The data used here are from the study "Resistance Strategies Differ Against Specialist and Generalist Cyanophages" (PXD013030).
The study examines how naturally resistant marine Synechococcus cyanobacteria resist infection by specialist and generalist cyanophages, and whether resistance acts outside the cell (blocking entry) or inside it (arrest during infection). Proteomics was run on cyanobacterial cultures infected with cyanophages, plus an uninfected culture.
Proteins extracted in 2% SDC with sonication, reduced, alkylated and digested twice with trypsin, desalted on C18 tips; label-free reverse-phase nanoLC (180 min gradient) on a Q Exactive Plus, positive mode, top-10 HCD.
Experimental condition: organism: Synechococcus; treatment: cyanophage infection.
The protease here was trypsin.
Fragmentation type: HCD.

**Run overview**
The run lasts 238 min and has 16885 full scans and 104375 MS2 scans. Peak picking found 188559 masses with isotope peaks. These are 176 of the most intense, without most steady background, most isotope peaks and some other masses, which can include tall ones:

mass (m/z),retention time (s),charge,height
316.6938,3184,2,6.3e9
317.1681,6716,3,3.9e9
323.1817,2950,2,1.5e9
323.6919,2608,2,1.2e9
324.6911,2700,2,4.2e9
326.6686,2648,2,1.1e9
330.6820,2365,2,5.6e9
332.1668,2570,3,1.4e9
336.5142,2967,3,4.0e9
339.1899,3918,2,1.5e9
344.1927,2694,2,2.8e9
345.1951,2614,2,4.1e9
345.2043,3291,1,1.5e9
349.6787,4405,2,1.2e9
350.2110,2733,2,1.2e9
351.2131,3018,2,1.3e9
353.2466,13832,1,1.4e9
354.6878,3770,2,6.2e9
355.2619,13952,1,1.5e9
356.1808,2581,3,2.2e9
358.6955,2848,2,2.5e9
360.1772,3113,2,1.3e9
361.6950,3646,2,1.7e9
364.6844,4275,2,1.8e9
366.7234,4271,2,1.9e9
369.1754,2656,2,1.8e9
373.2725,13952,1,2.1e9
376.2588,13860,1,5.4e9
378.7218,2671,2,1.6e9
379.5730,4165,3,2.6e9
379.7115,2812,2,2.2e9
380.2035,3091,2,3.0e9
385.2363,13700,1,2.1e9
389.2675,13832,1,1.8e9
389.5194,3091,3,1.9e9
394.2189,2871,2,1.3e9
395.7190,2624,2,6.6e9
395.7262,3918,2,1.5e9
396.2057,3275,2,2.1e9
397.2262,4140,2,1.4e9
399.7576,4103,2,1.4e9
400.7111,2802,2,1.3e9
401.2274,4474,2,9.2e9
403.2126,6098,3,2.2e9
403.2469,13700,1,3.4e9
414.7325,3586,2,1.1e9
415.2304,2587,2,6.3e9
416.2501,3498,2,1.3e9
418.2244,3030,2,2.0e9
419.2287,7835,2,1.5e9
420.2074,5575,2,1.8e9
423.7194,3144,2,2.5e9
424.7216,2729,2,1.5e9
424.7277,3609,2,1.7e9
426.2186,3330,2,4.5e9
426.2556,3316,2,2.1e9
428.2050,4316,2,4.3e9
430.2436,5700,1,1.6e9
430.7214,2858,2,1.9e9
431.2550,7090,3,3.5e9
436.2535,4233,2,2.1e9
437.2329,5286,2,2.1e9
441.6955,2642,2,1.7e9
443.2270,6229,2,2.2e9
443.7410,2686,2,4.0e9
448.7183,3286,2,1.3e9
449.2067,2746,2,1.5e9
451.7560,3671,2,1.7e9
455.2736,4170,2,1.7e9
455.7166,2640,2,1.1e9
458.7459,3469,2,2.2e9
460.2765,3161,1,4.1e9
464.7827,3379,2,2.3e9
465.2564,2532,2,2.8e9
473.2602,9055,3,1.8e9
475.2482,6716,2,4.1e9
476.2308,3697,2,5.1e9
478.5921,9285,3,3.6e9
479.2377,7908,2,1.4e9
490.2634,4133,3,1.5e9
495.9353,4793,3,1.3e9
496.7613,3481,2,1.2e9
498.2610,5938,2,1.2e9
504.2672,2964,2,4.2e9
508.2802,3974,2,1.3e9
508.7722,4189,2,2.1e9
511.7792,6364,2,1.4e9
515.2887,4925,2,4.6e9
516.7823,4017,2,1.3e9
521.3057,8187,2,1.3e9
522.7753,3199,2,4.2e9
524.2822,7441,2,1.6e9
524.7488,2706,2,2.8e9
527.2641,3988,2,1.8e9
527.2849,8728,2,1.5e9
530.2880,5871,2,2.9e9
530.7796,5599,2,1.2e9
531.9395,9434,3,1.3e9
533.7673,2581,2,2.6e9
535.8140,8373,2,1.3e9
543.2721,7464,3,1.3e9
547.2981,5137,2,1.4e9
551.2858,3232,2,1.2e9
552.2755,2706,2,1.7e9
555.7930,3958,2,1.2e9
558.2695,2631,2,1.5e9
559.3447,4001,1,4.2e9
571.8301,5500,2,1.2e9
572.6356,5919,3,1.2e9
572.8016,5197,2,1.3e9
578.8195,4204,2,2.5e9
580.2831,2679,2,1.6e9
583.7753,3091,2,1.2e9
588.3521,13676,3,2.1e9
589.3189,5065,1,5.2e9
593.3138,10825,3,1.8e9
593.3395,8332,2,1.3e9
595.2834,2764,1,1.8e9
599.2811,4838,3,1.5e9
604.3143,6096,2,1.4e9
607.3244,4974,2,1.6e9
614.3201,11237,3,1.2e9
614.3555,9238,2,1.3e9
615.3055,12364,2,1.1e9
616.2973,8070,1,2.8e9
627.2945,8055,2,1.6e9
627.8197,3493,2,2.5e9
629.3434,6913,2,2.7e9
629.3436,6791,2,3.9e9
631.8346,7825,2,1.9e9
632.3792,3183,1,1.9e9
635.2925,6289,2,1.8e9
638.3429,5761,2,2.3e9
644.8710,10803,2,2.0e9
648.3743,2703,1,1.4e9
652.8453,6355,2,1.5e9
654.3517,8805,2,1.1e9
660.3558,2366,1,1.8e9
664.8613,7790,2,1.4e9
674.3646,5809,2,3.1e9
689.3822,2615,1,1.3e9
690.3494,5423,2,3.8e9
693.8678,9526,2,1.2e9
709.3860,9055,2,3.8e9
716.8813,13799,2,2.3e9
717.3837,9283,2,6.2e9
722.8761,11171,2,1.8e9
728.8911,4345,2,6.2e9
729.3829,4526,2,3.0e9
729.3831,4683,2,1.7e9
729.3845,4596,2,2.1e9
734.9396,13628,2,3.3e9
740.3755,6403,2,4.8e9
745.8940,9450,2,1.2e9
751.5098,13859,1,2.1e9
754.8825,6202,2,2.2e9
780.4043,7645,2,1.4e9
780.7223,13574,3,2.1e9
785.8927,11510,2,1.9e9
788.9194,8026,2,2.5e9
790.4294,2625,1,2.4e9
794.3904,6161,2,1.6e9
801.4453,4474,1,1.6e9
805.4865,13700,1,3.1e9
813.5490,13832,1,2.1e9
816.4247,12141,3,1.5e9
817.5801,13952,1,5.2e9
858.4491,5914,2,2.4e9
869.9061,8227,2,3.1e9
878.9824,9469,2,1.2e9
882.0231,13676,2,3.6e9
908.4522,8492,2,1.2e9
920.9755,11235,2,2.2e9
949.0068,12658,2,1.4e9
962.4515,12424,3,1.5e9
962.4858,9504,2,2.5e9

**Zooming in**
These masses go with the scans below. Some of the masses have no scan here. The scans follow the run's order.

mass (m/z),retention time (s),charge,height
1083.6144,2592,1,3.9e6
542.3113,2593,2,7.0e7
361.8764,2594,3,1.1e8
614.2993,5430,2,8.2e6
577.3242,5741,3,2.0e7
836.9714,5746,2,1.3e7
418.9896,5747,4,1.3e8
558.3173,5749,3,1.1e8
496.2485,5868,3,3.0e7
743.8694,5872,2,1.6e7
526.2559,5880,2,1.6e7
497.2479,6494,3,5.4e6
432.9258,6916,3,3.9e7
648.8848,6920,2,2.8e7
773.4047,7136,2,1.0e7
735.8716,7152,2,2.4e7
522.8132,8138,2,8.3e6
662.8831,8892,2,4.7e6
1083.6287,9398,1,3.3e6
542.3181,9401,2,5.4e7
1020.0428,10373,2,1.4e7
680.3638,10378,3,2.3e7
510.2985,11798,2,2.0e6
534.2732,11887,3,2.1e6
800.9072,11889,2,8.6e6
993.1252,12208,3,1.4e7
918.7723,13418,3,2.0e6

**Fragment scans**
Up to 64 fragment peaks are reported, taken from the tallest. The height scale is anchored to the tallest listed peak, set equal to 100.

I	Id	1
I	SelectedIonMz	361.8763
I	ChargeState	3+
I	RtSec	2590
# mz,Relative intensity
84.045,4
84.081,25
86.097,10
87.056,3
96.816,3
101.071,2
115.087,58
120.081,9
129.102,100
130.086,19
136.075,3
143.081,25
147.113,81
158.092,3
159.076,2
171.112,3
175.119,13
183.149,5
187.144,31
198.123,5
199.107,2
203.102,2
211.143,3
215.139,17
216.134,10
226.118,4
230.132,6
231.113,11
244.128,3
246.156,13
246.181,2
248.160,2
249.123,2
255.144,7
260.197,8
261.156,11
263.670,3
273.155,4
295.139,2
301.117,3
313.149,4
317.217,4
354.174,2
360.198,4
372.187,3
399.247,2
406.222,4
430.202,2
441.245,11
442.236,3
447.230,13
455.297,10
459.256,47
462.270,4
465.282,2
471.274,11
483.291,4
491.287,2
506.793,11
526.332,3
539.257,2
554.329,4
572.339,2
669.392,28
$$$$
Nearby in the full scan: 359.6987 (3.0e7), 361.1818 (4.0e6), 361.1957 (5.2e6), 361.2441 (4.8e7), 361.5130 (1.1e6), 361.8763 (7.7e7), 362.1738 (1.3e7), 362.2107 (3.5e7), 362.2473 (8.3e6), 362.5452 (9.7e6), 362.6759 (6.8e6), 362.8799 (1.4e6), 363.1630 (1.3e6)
Possible peptides:
1) AAGSKPIPTNK	secure
Peaks accounted for: imm. K-17 = 84.081, imm. L/I = 86.097, imm. N = 87.056, a2 = 115.087, y1-18 = 129.102, y1-17 = 130.086, b2 = 143.081, y1 = 147.113, int. PT-28 = 171.112, int. PI-28 = 183.149, int. SK-18 = 198.123, int. PT = 199.107, int. PI = 211.143, int. SK = 216.134, y4^2+ = 230.132, y2-17 = 244.128, int. GSK-18 = 255.144, y2 = 261.156, int. GSK = 273.155, int. PTN-18 = 295.139, int. PTN = 313.149, y7^2+ = 399.247, y4-18 = 441.245, y4 = 459.256, y9-18^2+ = 462.270, y9^2+ = 471.274, y10^2+ = 506.793, y5-18 = 554.329, y5 = 572.339, y6 = 669.392

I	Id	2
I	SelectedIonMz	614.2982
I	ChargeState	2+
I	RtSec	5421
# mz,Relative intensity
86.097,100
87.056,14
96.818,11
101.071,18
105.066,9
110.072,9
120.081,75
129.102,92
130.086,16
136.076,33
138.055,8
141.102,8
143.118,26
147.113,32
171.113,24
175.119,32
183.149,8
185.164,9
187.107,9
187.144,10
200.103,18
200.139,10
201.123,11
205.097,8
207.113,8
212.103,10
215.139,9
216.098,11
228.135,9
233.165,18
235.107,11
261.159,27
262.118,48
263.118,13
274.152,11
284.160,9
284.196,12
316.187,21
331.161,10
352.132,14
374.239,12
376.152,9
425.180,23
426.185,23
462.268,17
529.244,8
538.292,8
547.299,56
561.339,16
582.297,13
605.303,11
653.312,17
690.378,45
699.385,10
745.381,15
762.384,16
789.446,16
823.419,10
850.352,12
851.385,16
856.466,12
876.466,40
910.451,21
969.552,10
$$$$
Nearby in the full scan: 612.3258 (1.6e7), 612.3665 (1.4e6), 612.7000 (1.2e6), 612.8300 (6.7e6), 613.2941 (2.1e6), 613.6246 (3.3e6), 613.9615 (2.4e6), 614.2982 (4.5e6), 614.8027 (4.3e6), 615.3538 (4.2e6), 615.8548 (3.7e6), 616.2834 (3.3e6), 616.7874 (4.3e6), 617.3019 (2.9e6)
Possible peptides:
1) VAM[+15.9949]SGLN[+0.9840]DLYK	favoured
Peaks accounted for: imm. L/I = 86.097, y1-18 = 129.102, y1-17 = 130.086, imm. Y = 136.076, a2 = 143.118, y1 = 147.113, b2 = 171.113, y9^2+ = 529.244, y4 = 538.292, precursor-64^2+ = 582.297, y5 = 653.312, y7 = 823.419, y8 = 910.451

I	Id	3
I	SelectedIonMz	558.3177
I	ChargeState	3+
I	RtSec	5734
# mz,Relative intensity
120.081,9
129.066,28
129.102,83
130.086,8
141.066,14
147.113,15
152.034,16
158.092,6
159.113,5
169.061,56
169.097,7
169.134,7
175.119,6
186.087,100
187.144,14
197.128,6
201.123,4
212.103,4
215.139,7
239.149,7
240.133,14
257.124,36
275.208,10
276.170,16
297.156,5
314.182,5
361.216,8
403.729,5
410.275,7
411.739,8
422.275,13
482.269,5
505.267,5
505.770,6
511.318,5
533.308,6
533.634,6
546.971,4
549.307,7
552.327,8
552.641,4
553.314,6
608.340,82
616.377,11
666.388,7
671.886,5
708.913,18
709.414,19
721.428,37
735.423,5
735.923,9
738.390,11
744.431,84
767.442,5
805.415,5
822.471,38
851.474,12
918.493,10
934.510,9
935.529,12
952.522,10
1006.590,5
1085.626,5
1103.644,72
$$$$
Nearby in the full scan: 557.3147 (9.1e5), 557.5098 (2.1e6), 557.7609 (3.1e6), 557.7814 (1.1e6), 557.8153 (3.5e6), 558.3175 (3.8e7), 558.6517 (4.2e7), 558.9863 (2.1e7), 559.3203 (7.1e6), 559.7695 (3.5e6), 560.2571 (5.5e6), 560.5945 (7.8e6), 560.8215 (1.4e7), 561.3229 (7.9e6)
Possible peptides:
1) GQAGQKPALTIGEFKK	secure
Peaks accounted for: imm. F = 120.081, int. AG = 129.066, y1-18 = 129.102, y1-17 = 130.086, y1 = 147.113, a2 = 158.092, b2-17 = 169.061, int. PA = 169.097, b2 = 186.087, int. LT-28 = 187.144, int. LT-18 = 197.128, int. LT = 215.139, b3 = 257.124, y2 = 275.208, int. FK = 276.170, int. GQK = 314.182, y6^2+ = 361.216, int. KPAL = 410.275, y7^2+ = 411.739, y3 = 422.275, b11^2+ = 533.308, y10^2+ = 552.327, precursor-17^3+ = 552.641, y5 = 608.340, y11^2+ = 616.377, y12-17^2+ = 671.886, y13^2+ = 708.913, y13^2+ M+1 = 709.414, y6 = 721.428, y14-18^2+ = 735.423, y14-17^2+ = 735.923, b8 = 738.390, y14^2+ = 744.431, y7 = 822.471, b9 = 851.474, b10-18 = 934.510, b10 = 952.522, y9 = 1006.590, y10-18 = 1085.626, y10 = 1103.644

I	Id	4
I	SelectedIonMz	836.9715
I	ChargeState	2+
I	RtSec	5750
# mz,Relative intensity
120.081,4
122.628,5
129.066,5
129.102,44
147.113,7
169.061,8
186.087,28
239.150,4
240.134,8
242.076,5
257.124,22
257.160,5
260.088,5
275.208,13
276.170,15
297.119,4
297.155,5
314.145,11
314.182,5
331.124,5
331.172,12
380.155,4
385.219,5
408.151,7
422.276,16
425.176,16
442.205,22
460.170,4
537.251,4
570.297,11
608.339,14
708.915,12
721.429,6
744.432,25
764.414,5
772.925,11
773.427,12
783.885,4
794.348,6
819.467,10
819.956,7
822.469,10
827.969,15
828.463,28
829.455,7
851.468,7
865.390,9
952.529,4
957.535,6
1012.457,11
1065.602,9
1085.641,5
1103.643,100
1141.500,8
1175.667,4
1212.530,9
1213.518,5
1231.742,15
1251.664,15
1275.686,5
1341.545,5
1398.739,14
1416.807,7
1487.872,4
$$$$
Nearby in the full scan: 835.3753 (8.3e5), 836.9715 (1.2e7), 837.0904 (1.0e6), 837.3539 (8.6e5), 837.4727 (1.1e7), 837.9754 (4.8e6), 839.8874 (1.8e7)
The same neutral mass as scan 3, in a different charge state and at about the same time. Recurring here: that scan's y2, y3, y5, y6, y7, y10, y13^2+ and y14^2+.
Possible peptides:
1) GQAGQKPALTIGEFKK	secure
Peaks accounted for: imm. F = 120.081, int. AG = 129.066, y1-18 = 129.102, y1 = 147.113, b2-17 = 169.061, b2 = 186.087, b3 = 257.124, int. QK = 257.160, y2 = 275.208, int. FK = 276.170, b4-17 = 297.119, b4 = 314.145, int. GQK = 314.182, int. AGQK = 385.219, y3 = 422.276, b5-17 = 425.176, b5 = 442.205, b6 = 570.297, y5 = 608.339, y13^2+ = 708.915, y6 = 721.429, y14^2+ = 744.432, y7 = 822.469, precursor-18^2+ = 827.969, precursor-17^2+ = 828.463, b9 = 851.468, b10 = 952.529, b11 = 1065.602, y10-18 = 1085.641, y10 = 1103.643, y11 = 1231.742, b13 = 1251.664, b14 = 1398.739, y13 = 1416.807, y14 = 1487.872

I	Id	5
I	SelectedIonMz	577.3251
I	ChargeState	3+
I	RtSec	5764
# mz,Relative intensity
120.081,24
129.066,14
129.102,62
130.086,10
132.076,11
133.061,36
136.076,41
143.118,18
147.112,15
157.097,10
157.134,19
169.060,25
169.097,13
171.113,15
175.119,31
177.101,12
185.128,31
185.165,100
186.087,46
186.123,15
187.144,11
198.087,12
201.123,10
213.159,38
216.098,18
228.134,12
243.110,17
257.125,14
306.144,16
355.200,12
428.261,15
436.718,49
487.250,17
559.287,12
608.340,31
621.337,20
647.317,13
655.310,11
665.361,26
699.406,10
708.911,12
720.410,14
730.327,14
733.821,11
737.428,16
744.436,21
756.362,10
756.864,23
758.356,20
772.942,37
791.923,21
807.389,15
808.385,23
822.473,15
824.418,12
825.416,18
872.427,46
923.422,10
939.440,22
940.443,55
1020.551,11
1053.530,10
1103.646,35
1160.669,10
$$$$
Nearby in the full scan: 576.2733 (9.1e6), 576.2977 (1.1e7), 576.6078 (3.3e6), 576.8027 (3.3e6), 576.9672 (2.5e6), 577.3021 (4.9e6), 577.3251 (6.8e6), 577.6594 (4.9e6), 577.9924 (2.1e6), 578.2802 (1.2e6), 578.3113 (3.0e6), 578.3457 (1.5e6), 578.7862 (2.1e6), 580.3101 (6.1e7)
Possible peptides:
1) GQAGQK[+57.0215]PALTIGEFKK	outside chance
Peaks accounted for: imm. F = 120.081, y1-18 = 129.102, y1-17 = 130.086, y1 = 147.112, b2-17 = 169.060, b2 = 186.087, b3 = 257.125, y5 = 608.340, y12^2+ = 708.911, y13^2+ = 737.428, y14^2+ = 772.942, y7 = 822.473, y10 = 1103.646

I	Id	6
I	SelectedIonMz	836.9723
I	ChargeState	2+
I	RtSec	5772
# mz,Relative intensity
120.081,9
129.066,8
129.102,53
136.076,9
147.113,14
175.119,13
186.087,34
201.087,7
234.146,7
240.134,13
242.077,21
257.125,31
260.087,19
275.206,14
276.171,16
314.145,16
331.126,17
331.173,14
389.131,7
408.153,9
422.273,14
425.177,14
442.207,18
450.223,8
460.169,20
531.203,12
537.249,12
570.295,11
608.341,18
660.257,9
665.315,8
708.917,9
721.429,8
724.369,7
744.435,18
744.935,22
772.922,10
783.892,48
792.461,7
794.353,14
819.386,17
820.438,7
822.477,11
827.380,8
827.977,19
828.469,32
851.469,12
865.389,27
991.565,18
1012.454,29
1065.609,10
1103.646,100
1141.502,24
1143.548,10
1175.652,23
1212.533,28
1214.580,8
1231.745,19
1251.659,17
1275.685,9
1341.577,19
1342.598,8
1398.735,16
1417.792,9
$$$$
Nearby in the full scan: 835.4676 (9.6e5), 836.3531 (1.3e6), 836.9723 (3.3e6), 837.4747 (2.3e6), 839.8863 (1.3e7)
Same neutral mass as scan 3, at another charge. Recurring here: scan 3's y2, y3, y5, y6, y7, y10, y13^2+ and y14^2+.
Possible peptides:
1) GQAGQKPALTIGEFKK	secure
Peaks accounted for: imm. F = 120.081, int. AG = 129.066, y1-18 = 129.102, y1 = 147.113, b2 = 186.087, b3 = 257.125, y2 = 275.206, int. FK = 276.171, b4 = 314.145, y3 = 422.273, b5-17 = 425.177, b5 = 442.207, b6 = 570.295, y5 = 608.341, y13^2+ = 708.917, y6 = 721.429, y14^2+ = 744.435, y14^2+ M+1 = 744.935, y7 = 822.477, precursor-18^2+ = 827.977, precursor-17^2+ = 828.469, b9 = 851.469, b11 = 1065.609, y10 = 1103.646, y11 = 1231.745, b13 = 1251.659, b14 = 1398.735

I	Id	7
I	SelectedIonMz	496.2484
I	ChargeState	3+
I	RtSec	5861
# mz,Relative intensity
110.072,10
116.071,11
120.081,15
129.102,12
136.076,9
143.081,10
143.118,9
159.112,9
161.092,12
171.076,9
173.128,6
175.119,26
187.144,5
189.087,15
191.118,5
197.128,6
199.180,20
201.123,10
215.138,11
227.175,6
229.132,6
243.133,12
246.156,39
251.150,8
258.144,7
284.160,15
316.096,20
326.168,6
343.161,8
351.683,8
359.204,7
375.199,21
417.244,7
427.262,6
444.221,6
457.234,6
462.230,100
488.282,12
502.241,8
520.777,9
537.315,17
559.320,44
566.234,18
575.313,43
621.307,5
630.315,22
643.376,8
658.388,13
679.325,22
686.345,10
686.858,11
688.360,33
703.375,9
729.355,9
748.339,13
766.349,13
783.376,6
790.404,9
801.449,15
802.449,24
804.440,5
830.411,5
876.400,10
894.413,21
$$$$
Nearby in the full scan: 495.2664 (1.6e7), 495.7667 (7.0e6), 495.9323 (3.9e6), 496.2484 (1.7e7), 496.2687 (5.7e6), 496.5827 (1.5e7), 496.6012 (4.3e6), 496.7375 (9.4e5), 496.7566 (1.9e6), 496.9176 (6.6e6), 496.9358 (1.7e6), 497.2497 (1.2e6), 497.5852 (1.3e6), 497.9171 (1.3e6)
Possible peptides:
1) EGM[+15.9949]IHISQLSEAR	secure
Peaks accounted for: imm. H = 110.072, int. IS-28 = 173.128, y1 = 175.119, int. IS = 201.123, y2-17 = 229.132, y2 = 246.156, int. IH = 251.150, b3-18 = 316.096, y3 = 375.199, y4-18 = 444.221, y4 = 462.230, y9^2+ = 520.777, b5-18 = 566.234, y5 = 575.313, b6-18 = 679.325, y6-17 = 686.345, y6 = 703.375, b7-18 = 766.349, y7 = 790.404, b8-18 = 894.413

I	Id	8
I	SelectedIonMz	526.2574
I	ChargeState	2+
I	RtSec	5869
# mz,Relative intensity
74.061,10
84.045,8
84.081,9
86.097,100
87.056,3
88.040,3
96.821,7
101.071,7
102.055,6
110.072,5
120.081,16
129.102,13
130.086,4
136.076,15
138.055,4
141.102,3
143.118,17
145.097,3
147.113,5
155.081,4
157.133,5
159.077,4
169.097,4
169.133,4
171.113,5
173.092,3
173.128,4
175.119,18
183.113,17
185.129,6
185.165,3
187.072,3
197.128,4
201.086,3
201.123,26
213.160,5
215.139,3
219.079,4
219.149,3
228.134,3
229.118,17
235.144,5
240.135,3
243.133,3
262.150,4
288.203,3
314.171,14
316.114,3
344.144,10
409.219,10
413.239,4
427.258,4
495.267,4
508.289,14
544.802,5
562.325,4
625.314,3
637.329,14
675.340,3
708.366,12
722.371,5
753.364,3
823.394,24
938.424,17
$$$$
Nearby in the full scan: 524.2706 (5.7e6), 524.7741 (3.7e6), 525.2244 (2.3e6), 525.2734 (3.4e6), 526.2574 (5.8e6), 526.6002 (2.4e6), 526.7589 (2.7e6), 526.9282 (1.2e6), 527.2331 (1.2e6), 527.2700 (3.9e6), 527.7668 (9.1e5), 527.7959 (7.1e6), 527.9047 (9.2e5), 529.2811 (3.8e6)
Possible peptides:
1) LDDAEVFSR	secure
Peaks accounted for: imm. E-18 = 84.045, imm. L/I = 86.097, imm. D = 88.040, imm. E = 102.055, imm. F = 120.081, int. DA-28 = 159.077, int. AE-28 = 173.092, y1 = 175.119, int. DA = 187.072, int. AE = 201.086, a2 = 201.123, b2 = 229.118, y2 = 262.150, int. DAE = 316.114, b3 = 344.144, y3 = 409.219, y4 = 508.289, y5 = 637.329, y6 = 708.366, y7 = 823.394, y8 = 938.424

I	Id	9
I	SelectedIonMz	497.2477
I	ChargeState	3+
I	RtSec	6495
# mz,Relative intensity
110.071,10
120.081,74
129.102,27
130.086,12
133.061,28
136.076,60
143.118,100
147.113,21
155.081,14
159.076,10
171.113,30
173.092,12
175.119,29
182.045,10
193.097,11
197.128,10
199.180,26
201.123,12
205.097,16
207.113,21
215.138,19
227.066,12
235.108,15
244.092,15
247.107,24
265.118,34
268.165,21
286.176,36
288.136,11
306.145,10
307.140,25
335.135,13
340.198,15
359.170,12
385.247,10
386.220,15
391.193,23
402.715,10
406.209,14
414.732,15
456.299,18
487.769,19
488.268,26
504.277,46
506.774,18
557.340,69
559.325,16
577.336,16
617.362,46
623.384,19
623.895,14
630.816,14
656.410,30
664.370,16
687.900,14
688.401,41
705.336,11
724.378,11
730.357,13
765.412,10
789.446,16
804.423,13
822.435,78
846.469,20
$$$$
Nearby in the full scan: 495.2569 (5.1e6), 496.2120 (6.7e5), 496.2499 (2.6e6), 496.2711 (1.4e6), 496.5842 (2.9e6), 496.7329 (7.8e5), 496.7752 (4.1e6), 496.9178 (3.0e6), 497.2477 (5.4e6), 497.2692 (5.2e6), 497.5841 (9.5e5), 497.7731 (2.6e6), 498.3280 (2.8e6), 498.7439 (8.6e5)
Possible peptides:
1) DQSFTADLHSAAVK	uncertain
Peaks accounted for: imm. H = 110.071, imm. F = 120.081, y1-18 = 129.102, y1-17 = 130.086, y1 = 147.113, b2-17 = 227.066, b2 = 244.092, y10^2+ = 506.774, y8-18 = 822.435
Another precursor seems to contribute: FGTAILSER, charge 2, m/z 497.27; its peaks: y1 = 175.119, b2 = 205.097, b3 = 306.145, y3 = 391.193, y4 = 504.277, y5 = 617.362, y6 = 688.401, y7 = 789.446, y8 = 846.469

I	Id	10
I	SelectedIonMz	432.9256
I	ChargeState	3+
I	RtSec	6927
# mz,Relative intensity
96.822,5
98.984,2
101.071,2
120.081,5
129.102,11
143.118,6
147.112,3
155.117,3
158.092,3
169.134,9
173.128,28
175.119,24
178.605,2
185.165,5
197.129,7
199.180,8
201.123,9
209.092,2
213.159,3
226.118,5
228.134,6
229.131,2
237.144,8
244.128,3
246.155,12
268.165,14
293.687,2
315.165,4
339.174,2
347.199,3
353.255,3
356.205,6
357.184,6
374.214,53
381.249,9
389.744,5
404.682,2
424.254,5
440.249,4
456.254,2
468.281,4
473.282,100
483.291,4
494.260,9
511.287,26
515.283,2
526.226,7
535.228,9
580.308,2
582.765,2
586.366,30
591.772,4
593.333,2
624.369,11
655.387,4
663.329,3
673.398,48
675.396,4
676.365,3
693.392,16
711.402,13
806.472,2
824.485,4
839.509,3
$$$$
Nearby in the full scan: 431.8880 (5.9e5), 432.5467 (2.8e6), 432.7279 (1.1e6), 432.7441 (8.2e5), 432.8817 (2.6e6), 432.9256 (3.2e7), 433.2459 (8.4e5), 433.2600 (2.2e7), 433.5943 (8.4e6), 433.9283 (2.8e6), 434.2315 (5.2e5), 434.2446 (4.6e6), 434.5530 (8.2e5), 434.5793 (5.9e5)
Possible peptides:
1) DKPVALSIVQAR	secure
Peaks accounted for: imm. Q = 101.071, y1-17 = 158.092, int. PV-28 = 169.134, int. LS-28 = 173.128, y1 = 175.119, int. IV-28 = 185.165, int. PV = 197.129, int. LS = 201.123, int. IV = 213.159, b2-18 = 226.118, int. VQ = 228.134, y2-17 = 229.131, y4^2+ = 237.144, b2 = 244.128, y2 = 246.155, int. PVA = 268.165, y5^2+ = 293.687, b7-18^2+ = 347.199, b7^2+ = 356.205, y3-17 = 357.184, y3 = 374.214, int. PVAL = 381.249, b4 = 440.249, y4-17 = 456.254, int. PVALS = 468.281, y4 = 473.282, a5 = 483.291, b5-17 = 494.260, b5 = 511.287, y5 = 586.366, b6 = 624.369, y6-18 = 655.387, y6 = 673.398, b7-18 = 693.392, b7 = 711.402, b8-18 = 806.472, b8 = 824.485, y8-18 = 839.509

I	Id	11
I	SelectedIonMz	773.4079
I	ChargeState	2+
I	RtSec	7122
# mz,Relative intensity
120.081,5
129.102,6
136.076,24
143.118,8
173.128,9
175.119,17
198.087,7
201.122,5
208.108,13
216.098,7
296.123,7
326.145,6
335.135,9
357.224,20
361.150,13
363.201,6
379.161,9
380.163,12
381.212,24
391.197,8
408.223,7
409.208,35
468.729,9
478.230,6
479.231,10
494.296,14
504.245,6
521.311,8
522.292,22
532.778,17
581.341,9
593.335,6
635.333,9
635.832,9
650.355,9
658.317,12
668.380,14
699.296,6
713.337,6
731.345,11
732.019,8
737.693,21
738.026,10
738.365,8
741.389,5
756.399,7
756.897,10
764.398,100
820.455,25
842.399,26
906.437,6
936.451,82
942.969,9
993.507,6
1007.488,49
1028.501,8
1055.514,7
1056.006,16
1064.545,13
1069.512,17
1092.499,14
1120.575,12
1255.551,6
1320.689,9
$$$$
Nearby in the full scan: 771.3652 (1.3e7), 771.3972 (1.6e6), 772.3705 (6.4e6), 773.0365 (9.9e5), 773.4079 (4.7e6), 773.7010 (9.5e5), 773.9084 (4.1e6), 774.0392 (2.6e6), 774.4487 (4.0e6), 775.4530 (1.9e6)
Possible peptides: unknown

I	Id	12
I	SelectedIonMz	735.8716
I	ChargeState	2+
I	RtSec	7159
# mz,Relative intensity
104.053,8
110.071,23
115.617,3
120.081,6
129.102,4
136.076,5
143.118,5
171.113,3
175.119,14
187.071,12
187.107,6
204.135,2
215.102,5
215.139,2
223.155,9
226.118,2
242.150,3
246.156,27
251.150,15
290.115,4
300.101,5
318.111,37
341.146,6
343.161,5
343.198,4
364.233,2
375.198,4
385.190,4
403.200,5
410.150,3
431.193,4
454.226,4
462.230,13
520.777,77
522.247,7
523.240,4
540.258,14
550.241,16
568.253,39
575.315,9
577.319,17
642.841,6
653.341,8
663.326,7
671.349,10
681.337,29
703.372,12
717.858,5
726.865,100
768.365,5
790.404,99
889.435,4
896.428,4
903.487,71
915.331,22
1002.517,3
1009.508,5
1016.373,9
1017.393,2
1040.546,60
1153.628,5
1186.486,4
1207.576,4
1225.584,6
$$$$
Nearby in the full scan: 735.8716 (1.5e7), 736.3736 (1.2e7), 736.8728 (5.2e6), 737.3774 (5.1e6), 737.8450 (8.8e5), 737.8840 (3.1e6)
Compared with scan 7, the neutral mass is about 15.99 Da lighter. The peaks in common include scan 7's y1, y2, y3, y4, y5, y6, y7 and y9^2+.
Possible peptides:
1) EGMIHISQLSEAR	secure
Peaks accounted for: imm. M = 104.053, imm. H = 110.071, y1 = 175.119, b2 = 187.071, int. IH-28 = 223.155, int. QL = 242.150, y2 = 246.156, int. IH = 251.150, a3 = 290.115, b3-18 = 300.101, b3 = 318.111, int. IHI = 364.233, y3 = 375.198, a4 = 403.200, b4 = 431.193, y4 = 462.230, y9^2+ = 520.777, b10-17^2+ = 540.258, b5-18 = 550.241, b5 = 568.253, y5 = 575.315, y10^2+ = 577.319, y11^2+ = 642.841, a6 = 653.341, b6-18 = 663.326, y12^2+ = 671.349, b6 = 681.337, y6 = 703.372, precursor-18^2+ = 726.865, b7 = 768.365, y7 = 790.404, b8 = 896.428, y8 = 903.487, b9 = 1009.508, y9 = 1040.546, y10 = 1153.628, b11-18 = 1207.576, b11 = 1225.584

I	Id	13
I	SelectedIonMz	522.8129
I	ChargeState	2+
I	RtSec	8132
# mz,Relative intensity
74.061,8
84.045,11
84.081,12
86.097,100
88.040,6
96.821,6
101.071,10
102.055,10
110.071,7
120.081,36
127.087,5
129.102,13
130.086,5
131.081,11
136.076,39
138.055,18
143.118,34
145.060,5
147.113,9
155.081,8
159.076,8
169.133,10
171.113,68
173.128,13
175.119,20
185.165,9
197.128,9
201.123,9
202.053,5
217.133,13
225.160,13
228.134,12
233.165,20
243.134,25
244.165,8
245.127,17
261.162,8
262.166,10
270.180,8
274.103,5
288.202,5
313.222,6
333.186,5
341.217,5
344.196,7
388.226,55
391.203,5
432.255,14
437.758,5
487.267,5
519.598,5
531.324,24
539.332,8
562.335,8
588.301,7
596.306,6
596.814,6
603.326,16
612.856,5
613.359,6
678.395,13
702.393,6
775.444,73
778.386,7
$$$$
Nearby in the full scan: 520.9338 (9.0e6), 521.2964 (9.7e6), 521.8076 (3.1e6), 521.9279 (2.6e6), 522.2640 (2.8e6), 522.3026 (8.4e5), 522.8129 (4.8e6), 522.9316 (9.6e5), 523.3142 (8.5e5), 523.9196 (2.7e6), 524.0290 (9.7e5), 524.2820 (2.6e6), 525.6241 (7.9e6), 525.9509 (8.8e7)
Possible peptides:
1) VAVPFVVASR	secure
Peaks accounted for: imm. F = 120.081, int. AS-28 = 131.081, a2 = 143.118, int. AS = 159.076, int. VP-28 = 169.133, b2 = 171.113, y1 = 175.119, int. VP = 197.128, y2-17 = 245.127, b3 = 270.180, y3 = 333.186, int. VPF = 344.196, y7^2+ = 388.226, y4 = 432.255, y8^2+ = 437.758, y5 = 531.324, y6 = 678.395, y7 = 775.444

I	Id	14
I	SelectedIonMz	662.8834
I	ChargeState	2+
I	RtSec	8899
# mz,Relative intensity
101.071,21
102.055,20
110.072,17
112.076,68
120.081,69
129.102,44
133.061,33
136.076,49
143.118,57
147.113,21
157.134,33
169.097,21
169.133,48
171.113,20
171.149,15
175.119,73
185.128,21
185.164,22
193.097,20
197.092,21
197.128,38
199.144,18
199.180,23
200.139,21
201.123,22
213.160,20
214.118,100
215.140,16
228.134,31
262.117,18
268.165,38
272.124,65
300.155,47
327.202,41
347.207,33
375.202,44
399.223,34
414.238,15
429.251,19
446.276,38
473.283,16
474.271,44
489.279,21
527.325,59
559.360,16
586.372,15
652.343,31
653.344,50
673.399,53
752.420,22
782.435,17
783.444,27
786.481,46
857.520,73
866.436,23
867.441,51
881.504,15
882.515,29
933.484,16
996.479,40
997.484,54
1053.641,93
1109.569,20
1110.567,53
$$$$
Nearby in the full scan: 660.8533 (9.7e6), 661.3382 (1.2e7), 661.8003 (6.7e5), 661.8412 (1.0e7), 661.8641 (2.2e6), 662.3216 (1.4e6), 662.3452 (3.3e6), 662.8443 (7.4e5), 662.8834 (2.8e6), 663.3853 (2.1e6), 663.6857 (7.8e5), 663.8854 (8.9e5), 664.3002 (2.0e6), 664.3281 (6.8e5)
Relative to scan 10, the neutral mass is about 28.00 Da heavier. Shared peaks include that scan's y1, y4, y5 and y6. Shifted by that mass: that scan's b2 to 272.124.
Possible peptides:
1) DK[+27.9949]PVALSIVQAR	favoured
2) [+27.9949]-DKPVALSIVQAR	outside chance
Peaks accounted for (best match): imm. Q = 101.071, y1 = 175.119, int. PVA = 268.165, b2 = 272.124, y4 = 473.283, y10^2+ = 527.325, y5 = 586.372, y6 = 673.399, y7 = 786.481, y8 = 857.520, y10 = 1053.641

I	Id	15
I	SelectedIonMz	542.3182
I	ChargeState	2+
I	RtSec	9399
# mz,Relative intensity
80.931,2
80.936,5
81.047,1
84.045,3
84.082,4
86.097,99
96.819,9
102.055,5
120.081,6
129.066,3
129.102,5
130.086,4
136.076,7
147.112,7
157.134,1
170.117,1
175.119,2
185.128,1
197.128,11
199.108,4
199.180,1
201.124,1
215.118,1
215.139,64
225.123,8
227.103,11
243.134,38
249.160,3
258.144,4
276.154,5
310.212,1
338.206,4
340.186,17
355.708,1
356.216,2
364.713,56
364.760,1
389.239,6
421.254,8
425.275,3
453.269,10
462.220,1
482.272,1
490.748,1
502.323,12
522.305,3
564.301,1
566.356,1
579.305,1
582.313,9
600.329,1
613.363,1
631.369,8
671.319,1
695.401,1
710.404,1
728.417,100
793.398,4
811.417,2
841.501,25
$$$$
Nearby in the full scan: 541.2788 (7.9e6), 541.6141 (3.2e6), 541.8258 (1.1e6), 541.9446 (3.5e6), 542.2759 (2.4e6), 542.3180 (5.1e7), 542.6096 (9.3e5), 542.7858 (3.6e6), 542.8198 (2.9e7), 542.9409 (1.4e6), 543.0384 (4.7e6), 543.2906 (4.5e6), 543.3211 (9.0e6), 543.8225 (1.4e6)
Possible peptides:
1) EILPELLEK	secure
Peaks accounted for: imm. E-18 = 84.045, imm. K-17 = 84.082, imm. L/I = 86.097, a1 = 102.055, y1-18 = 129.102, y1-17 = 130.086, y1 = 147.112, int. PE-28 = 199.108, a2 = 215.139, b2-18 = 225.123, int. PE = 227.103, b2 = 243.134, y2-18 = 258.144, y2 = 276.154, b3-18 = 338.206, int. LPE = 340.186, y6-18^2+ = 355.708, b3 = 356.216, y6^2+ = 364.713, y3 = 389.239, y7^2+ = 421.254, a4 = 425.275, b4 = 453.269, y4 = 502.323, b5-18 = 564.301, b5 = 582.313, y5 = 631.369, b6 = 695.401, y6-18 = 710.404, y6 = 728.417, y7 = 841.501

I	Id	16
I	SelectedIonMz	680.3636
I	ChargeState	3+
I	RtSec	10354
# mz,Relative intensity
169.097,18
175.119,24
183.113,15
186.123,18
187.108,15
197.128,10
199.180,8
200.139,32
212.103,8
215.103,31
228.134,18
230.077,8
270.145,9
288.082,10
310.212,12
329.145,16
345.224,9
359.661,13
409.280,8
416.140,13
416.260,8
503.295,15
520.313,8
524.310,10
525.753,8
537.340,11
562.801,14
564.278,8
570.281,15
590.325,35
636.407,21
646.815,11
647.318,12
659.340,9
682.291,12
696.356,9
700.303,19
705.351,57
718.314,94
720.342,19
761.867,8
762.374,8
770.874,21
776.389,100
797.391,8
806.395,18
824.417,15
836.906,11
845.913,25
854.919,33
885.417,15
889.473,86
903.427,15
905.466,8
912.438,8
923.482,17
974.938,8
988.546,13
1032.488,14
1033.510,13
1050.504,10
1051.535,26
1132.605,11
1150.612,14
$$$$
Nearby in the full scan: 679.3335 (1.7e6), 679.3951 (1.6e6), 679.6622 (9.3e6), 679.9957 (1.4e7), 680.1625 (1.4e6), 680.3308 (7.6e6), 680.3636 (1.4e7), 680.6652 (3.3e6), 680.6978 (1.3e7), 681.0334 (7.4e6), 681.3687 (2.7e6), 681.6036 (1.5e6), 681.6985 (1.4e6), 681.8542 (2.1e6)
Possible peptides:
1) QVPVLVDGDQVIADSSAVAR	secure
Peaks accounted for: y1 = 175.119, int. VD-28 = 187.108, int. VP = 197.128, a2 = 200.139, int. VD = 215.103, b2 = 228.134, int. DGD = 288.082, int. PVL = 310.212, y3 = 345.224, int. VPVL = 409.280, int. DGDQ = 416.140, y4 = 416.260, y5 = 503.295, b5-17 = 520.313, int. PVLVD = 524.310, b5 = 537.340, y6 = 590.325, b6 = 636.407, y7 = 705.351, y8 = 776.389, y9 = 889.473, b9-18 = 905.466, b9 = 923.482, y10 = 988.546, b10 = 1051.535, b11-18 = 1132.605, b11 = 1150.612

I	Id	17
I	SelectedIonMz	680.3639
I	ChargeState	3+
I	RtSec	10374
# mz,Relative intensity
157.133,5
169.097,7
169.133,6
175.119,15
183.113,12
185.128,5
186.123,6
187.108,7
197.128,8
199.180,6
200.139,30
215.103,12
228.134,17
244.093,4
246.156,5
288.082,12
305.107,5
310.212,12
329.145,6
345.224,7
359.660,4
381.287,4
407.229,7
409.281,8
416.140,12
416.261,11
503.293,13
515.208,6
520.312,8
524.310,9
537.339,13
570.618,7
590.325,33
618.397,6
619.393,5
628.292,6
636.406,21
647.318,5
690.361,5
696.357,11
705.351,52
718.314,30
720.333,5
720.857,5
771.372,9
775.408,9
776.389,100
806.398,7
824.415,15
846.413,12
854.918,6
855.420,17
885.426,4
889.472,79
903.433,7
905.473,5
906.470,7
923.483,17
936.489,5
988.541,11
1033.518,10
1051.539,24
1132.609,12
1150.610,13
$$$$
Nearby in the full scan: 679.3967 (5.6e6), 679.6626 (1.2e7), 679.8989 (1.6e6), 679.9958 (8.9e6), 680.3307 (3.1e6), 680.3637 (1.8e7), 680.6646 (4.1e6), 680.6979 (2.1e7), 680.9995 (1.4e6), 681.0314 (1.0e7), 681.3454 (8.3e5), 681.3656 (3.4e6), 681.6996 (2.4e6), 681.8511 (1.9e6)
Same precursor as scan 16 and at about the same time. The peaks in common include that scan's y3, y4, y5, y6, y7, y8, y9 and y10.
Possible peptides:
1) QVPVLVDGDQVIADSSAVAR	secure
Peaks accounted for: int. IA-28 = 157.133, int. VP-28 = 169.133, y1 = 175.119, int. IA = 185.128, int. VD-28 = 187.108, int. VP = 197.128, a2 = 200.139, int. VD = 215.103, b2 = 228.134, int. DQ = 244.093, y2 = 246.156, int. DGD = 288.082, int. PVL = 310.212, y3 = 345.224, b4-17 = 407.229, int. VPVL = 409.281, int. DGDQ = 416.140, y4 = 416.261, y5 = 503.293, b5-17 = 520.312, int. PVLVD = 524.310, b5 = 537.339, y6 = 590.325, b6-18 = 618.397, b6 = 636.406, y7 = 705.351, y8 = 776.389, y9 = 889.472, b9-18 = 905.473, y18^2+ = 906.470, b9 = 923.483, y10 = 988.541, b10 = 1051.539, b11-18 = 1132.609, b11 = 1150.610

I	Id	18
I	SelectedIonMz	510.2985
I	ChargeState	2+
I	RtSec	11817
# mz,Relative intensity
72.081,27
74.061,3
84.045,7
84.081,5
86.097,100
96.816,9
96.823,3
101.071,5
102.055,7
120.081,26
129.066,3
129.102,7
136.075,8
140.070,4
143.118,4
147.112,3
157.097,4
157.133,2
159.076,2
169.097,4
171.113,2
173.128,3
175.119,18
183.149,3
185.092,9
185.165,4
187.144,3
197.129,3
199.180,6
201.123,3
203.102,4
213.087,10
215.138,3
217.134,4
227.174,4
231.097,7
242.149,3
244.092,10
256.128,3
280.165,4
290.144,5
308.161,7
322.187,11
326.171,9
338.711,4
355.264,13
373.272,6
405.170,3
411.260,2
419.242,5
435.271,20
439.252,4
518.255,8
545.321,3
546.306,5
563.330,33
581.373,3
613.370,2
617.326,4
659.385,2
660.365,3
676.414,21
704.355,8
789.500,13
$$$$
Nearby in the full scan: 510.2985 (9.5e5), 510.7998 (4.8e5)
Possible peptides:
1) ETLLQLFR	secure
Peaks accounted for: imm. T = 74.061, imm. E-18 = 84.045, imm. L/I = 86.097, imm. Q = 101.071, a1 = 102.055, imm. F = 120.081, y1 = 175.119, int. TL-28 = 187.144, int. TL-18 = 197.129, int. LL-28 = 199.180, a2 = 203.102, b2-18 = 213.087, int. TL = 215.138, int. LL = 227.174, b2 = 231.097, int. LQ = 242.149, y2 = 322.187, b3-18 = 326.171, y5^2+ = 338.711, y3 = 435.271, b4-18 = 439.252, y4-18 = 545.321, y4-17 = 546.306, y4 = 563.330, y5-17 = 659.385, y5 = 676.414, y6 = 789.500

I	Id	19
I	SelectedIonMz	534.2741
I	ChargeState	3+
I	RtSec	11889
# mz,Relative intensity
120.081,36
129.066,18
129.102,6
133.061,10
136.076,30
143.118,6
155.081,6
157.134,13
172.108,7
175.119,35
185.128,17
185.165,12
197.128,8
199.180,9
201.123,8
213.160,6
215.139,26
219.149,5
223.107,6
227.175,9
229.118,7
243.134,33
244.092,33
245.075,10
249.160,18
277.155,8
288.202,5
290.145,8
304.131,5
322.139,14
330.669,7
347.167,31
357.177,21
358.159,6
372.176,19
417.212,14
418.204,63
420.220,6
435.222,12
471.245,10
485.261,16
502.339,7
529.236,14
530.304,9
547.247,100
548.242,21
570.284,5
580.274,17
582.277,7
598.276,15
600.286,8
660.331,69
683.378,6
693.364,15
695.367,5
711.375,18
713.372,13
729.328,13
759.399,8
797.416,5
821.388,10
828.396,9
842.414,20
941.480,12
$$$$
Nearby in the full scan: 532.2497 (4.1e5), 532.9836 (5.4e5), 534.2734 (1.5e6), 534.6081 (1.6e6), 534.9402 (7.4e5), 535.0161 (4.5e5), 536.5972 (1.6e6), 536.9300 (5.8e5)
Possible peptides:
1) LEEILDEVIEAGDR	secure
Peaks accounted for: int. AG = 129.066, y1 = 175.119, int. VI-28 = 185.165, int. IL-28 = 199.180, int. LD-28 = 201.123, int. VI = 213.160, a2 = 215.139, int. IL = 227.175, int. LD = 229.118, b2 = 243.134, int. AGD = 244.092, int. DE = 245.075, y2 = 290.145, y6^2+ = 330.669, y3 = 347.167, int. LDE = 358.159, b3 = 372.176, y4 = 418.204, int. EILD = 471.245, b4 = 485.261, y5-18 = 529.236, y5 = 547.247, y6 = 660.331, b6-18 = 695.367, b6 = 713.372, y7 = 759.399, b7 = 842.414, b8 = 941.480

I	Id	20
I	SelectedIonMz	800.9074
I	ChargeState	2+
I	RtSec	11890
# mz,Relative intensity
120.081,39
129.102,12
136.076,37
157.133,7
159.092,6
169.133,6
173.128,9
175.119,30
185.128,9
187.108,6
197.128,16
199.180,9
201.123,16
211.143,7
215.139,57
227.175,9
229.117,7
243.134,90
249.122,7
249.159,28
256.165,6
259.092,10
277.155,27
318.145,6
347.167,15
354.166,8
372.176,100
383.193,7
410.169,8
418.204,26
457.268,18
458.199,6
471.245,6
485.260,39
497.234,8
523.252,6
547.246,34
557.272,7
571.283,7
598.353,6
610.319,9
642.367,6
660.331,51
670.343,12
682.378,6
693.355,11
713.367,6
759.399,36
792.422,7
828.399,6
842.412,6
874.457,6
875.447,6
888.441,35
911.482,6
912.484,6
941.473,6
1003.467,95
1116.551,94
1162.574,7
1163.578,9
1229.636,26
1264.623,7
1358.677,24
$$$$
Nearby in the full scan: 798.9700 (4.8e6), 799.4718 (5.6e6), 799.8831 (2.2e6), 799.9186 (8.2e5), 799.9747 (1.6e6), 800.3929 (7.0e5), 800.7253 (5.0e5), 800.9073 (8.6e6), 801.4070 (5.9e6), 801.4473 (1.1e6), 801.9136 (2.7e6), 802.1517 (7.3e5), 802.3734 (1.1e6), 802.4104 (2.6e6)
Same neutral mass as scan 19, at another charge and at about the same time. Shared peaks include that scan's b7, b8, y1, y3, y4, y5, y6 and y7.
Possible peptides:
1) LEEILDEVIEAGDR	secure
Peaks accounted for: y1 = 175.119, int. IL-28 = 199.180, int. LD-28 = 201.123, a2 = 215.139, int. IL = 227.175, int. LD = 229.117, b2 = 243.134, int. EE = 259.092, y3 = 347.167, b3-18 = 354.166, b3 = 372.176, y4 = 418.204, a4 = 457.268, int. EILD = 471.245, b4 = 485.260, y5 = 547.246, y6 = 660.331, b6 = 713.367, y7 = 759.399, b7 = 842.412, y8 = 888.441, b8 = 941.473, y9 = 1003.467, y10 = 1116.551, y11 = 1229.636, y12 = 1358.677

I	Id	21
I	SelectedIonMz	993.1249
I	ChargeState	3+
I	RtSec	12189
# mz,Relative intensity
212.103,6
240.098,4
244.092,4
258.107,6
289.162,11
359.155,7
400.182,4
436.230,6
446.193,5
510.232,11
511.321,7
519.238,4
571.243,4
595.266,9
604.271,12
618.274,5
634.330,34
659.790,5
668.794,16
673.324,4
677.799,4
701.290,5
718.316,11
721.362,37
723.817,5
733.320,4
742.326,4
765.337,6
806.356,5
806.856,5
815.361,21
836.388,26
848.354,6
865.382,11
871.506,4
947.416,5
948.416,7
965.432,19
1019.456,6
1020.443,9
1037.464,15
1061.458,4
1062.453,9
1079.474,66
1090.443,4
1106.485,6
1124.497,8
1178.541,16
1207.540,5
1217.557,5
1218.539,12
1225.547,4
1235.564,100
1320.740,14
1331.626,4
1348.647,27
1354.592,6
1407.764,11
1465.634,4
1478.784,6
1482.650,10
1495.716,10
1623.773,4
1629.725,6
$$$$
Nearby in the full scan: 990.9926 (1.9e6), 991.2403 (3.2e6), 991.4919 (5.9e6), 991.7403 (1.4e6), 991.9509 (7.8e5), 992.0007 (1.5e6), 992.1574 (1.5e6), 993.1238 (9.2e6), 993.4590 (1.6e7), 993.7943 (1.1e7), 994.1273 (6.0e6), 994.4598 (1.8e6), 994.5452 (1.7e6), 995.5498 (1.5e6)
Possible peptides:
1) NPTSGNFFTASTEQFIGVNEDSPTFNR	probable
Peaks accounted for: b2 = 212.103, int. EQ-18 = 240.098, int. NE = 244.092, int. EQ = 258.107, y2 = 289.162, int. TEQ = 359.155, b4 = 400.182, y3 = 436.230, int. NFFT = 510.232, b6 = 571.243, int. PTSGNF = 604.271, y5 = 634.330, b7-17 = 701.290, b7 = 718.316, y6 = 721.362, y7 = 836.388, b8-17 = 848.354, b8 = 865.382, y8-18 = 947.416, b9-18 = 948.416, y8 = 965.432, b10-18 = 1019.456, b10-17 = 1020.443, b10 = 1037.464, y9-18 = 1061.458, y9-17 = 1062.453, y9 = 1079.474, b11-18 = 1106.485, b11 = 1124.497, y10 = 1178.541, b12-18 = 1207.540, y11-18 = 1217.557, y11-17 = 1218.539, b12 = 1225.547, y11 = 1235.564, y12-17 = 1331.626, y12 = 1348.647, b13 = 1354.592, b14-17 = 1465.634, b14 = 1482.650, y13 = 1495.716, y14 = 1623.773, b15 = 1629.725

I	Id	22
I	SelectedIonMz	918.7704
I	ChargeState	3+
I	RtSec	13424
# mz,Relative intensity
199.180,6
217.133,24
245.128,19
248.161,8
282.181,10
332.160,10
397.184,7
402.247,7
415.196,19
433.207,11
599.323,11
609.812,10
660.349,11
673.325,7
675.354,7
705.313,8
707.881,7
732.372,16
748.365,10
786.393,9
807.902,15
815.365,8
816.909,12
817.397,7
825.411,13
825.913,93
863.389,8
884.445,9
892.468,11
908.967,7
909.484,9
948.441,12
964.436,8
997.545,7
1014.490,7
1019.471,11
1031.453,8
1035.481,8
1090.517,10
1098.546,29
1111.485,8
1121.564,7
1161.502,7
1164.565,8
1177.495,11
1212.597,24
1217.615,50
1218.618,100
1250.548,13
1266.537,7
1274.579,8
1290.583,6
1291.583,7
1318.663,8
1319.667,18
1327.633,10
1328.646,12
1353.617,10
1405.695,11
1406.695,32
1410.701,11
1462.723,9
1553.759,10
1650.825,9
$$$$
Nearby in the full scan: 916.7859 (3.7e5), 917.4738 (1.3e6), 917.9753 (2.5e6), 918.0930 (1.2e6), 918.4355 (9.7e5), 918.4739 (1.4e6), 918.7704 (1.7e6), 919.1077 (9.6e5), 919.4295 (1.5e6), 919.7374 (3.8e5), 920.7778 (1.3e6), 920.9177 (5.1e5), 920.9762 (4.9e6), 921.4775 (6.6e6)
Possible peptides:
1) NMITGAAQM[+15.9949]DGAILVC[+57.0215]AATDGPMAQTK at M+2	uncertain
2) NM[+15.9949]ITGAAQMDGAILVC[+57.0215]AATDGPMAQTK at M+2	uncertain
Peaks accounted for (best match): y2 = 248.161, y8-18^2+ = 415.196, y6 = 675.354, y7 = 732.372, y9 = 948.441, y10 = 1019.471, y11 = 1090.517, b12 = 1177.495, y12 = 1250.548, b13 = 1290.583, b13 M+1 = 1291.583

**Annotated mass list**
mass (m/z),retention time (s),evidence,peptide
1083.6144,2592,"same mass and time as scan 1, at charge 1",AAGSKPIPTNK
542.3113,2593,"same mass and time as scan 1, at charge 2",AAGSKPIPTNK
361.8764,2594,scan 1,AAGSKPIPTNK
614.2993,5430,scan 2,VAM[+15.9949]SGLN[+0.9840]DLYK (uncertain)
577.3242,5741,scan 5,GQAGQK[+57.0215]PALTIGEFKK (only a guess)
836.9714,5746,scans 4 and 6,GQAGQKPALTIGEFKK
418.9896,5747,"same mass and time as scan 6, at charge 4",GQAGQKPALTIGEFKK
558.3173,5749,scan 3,GQAGQKPALTIGEFKK
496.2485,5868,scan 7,EGM[+15.9949]IHISQLSEAR
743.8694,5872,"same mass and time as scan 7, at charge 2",EGM[+15.9949]IHISQLSEAR
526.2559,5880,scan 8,LDDAEVFSR
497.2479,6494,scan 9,DQSFTADLHSAAVK (uncertain)
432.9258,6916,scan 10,DKPVALSIVQAR
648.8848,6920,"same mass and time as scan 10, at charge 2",DKPVALSIVQAR
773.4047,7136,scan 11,unknown
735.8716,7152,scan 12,EGMIHISQLSEAR
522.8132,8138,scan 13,VAVPFVVASR
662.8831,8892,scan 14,DK[+27.9949]PVALSIVQAR (site uncertain)
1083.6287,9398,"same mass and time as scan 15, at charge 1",EILPELLEK
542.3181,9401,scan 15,EILPELLEK
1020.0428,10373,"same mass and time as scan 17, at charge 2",QVPVLVDGDQVIADSSAVAR
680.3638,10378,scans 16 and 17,QVPVLVDGDQVIADSSAVAR
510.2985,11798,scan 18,ETLLQLFR
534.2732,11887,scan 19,LEEILDEVIEAGDR
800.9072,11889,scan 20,LEEILDEVIEAGDR
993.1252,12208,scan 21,NPTSGNFFTASTEQFIGVNEDSPTFNR
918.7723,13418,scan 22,NMITGAAQM[+15.9949]DGAILVC[+57.0215]AATDGPMAQTK at M+2 (site uncertain)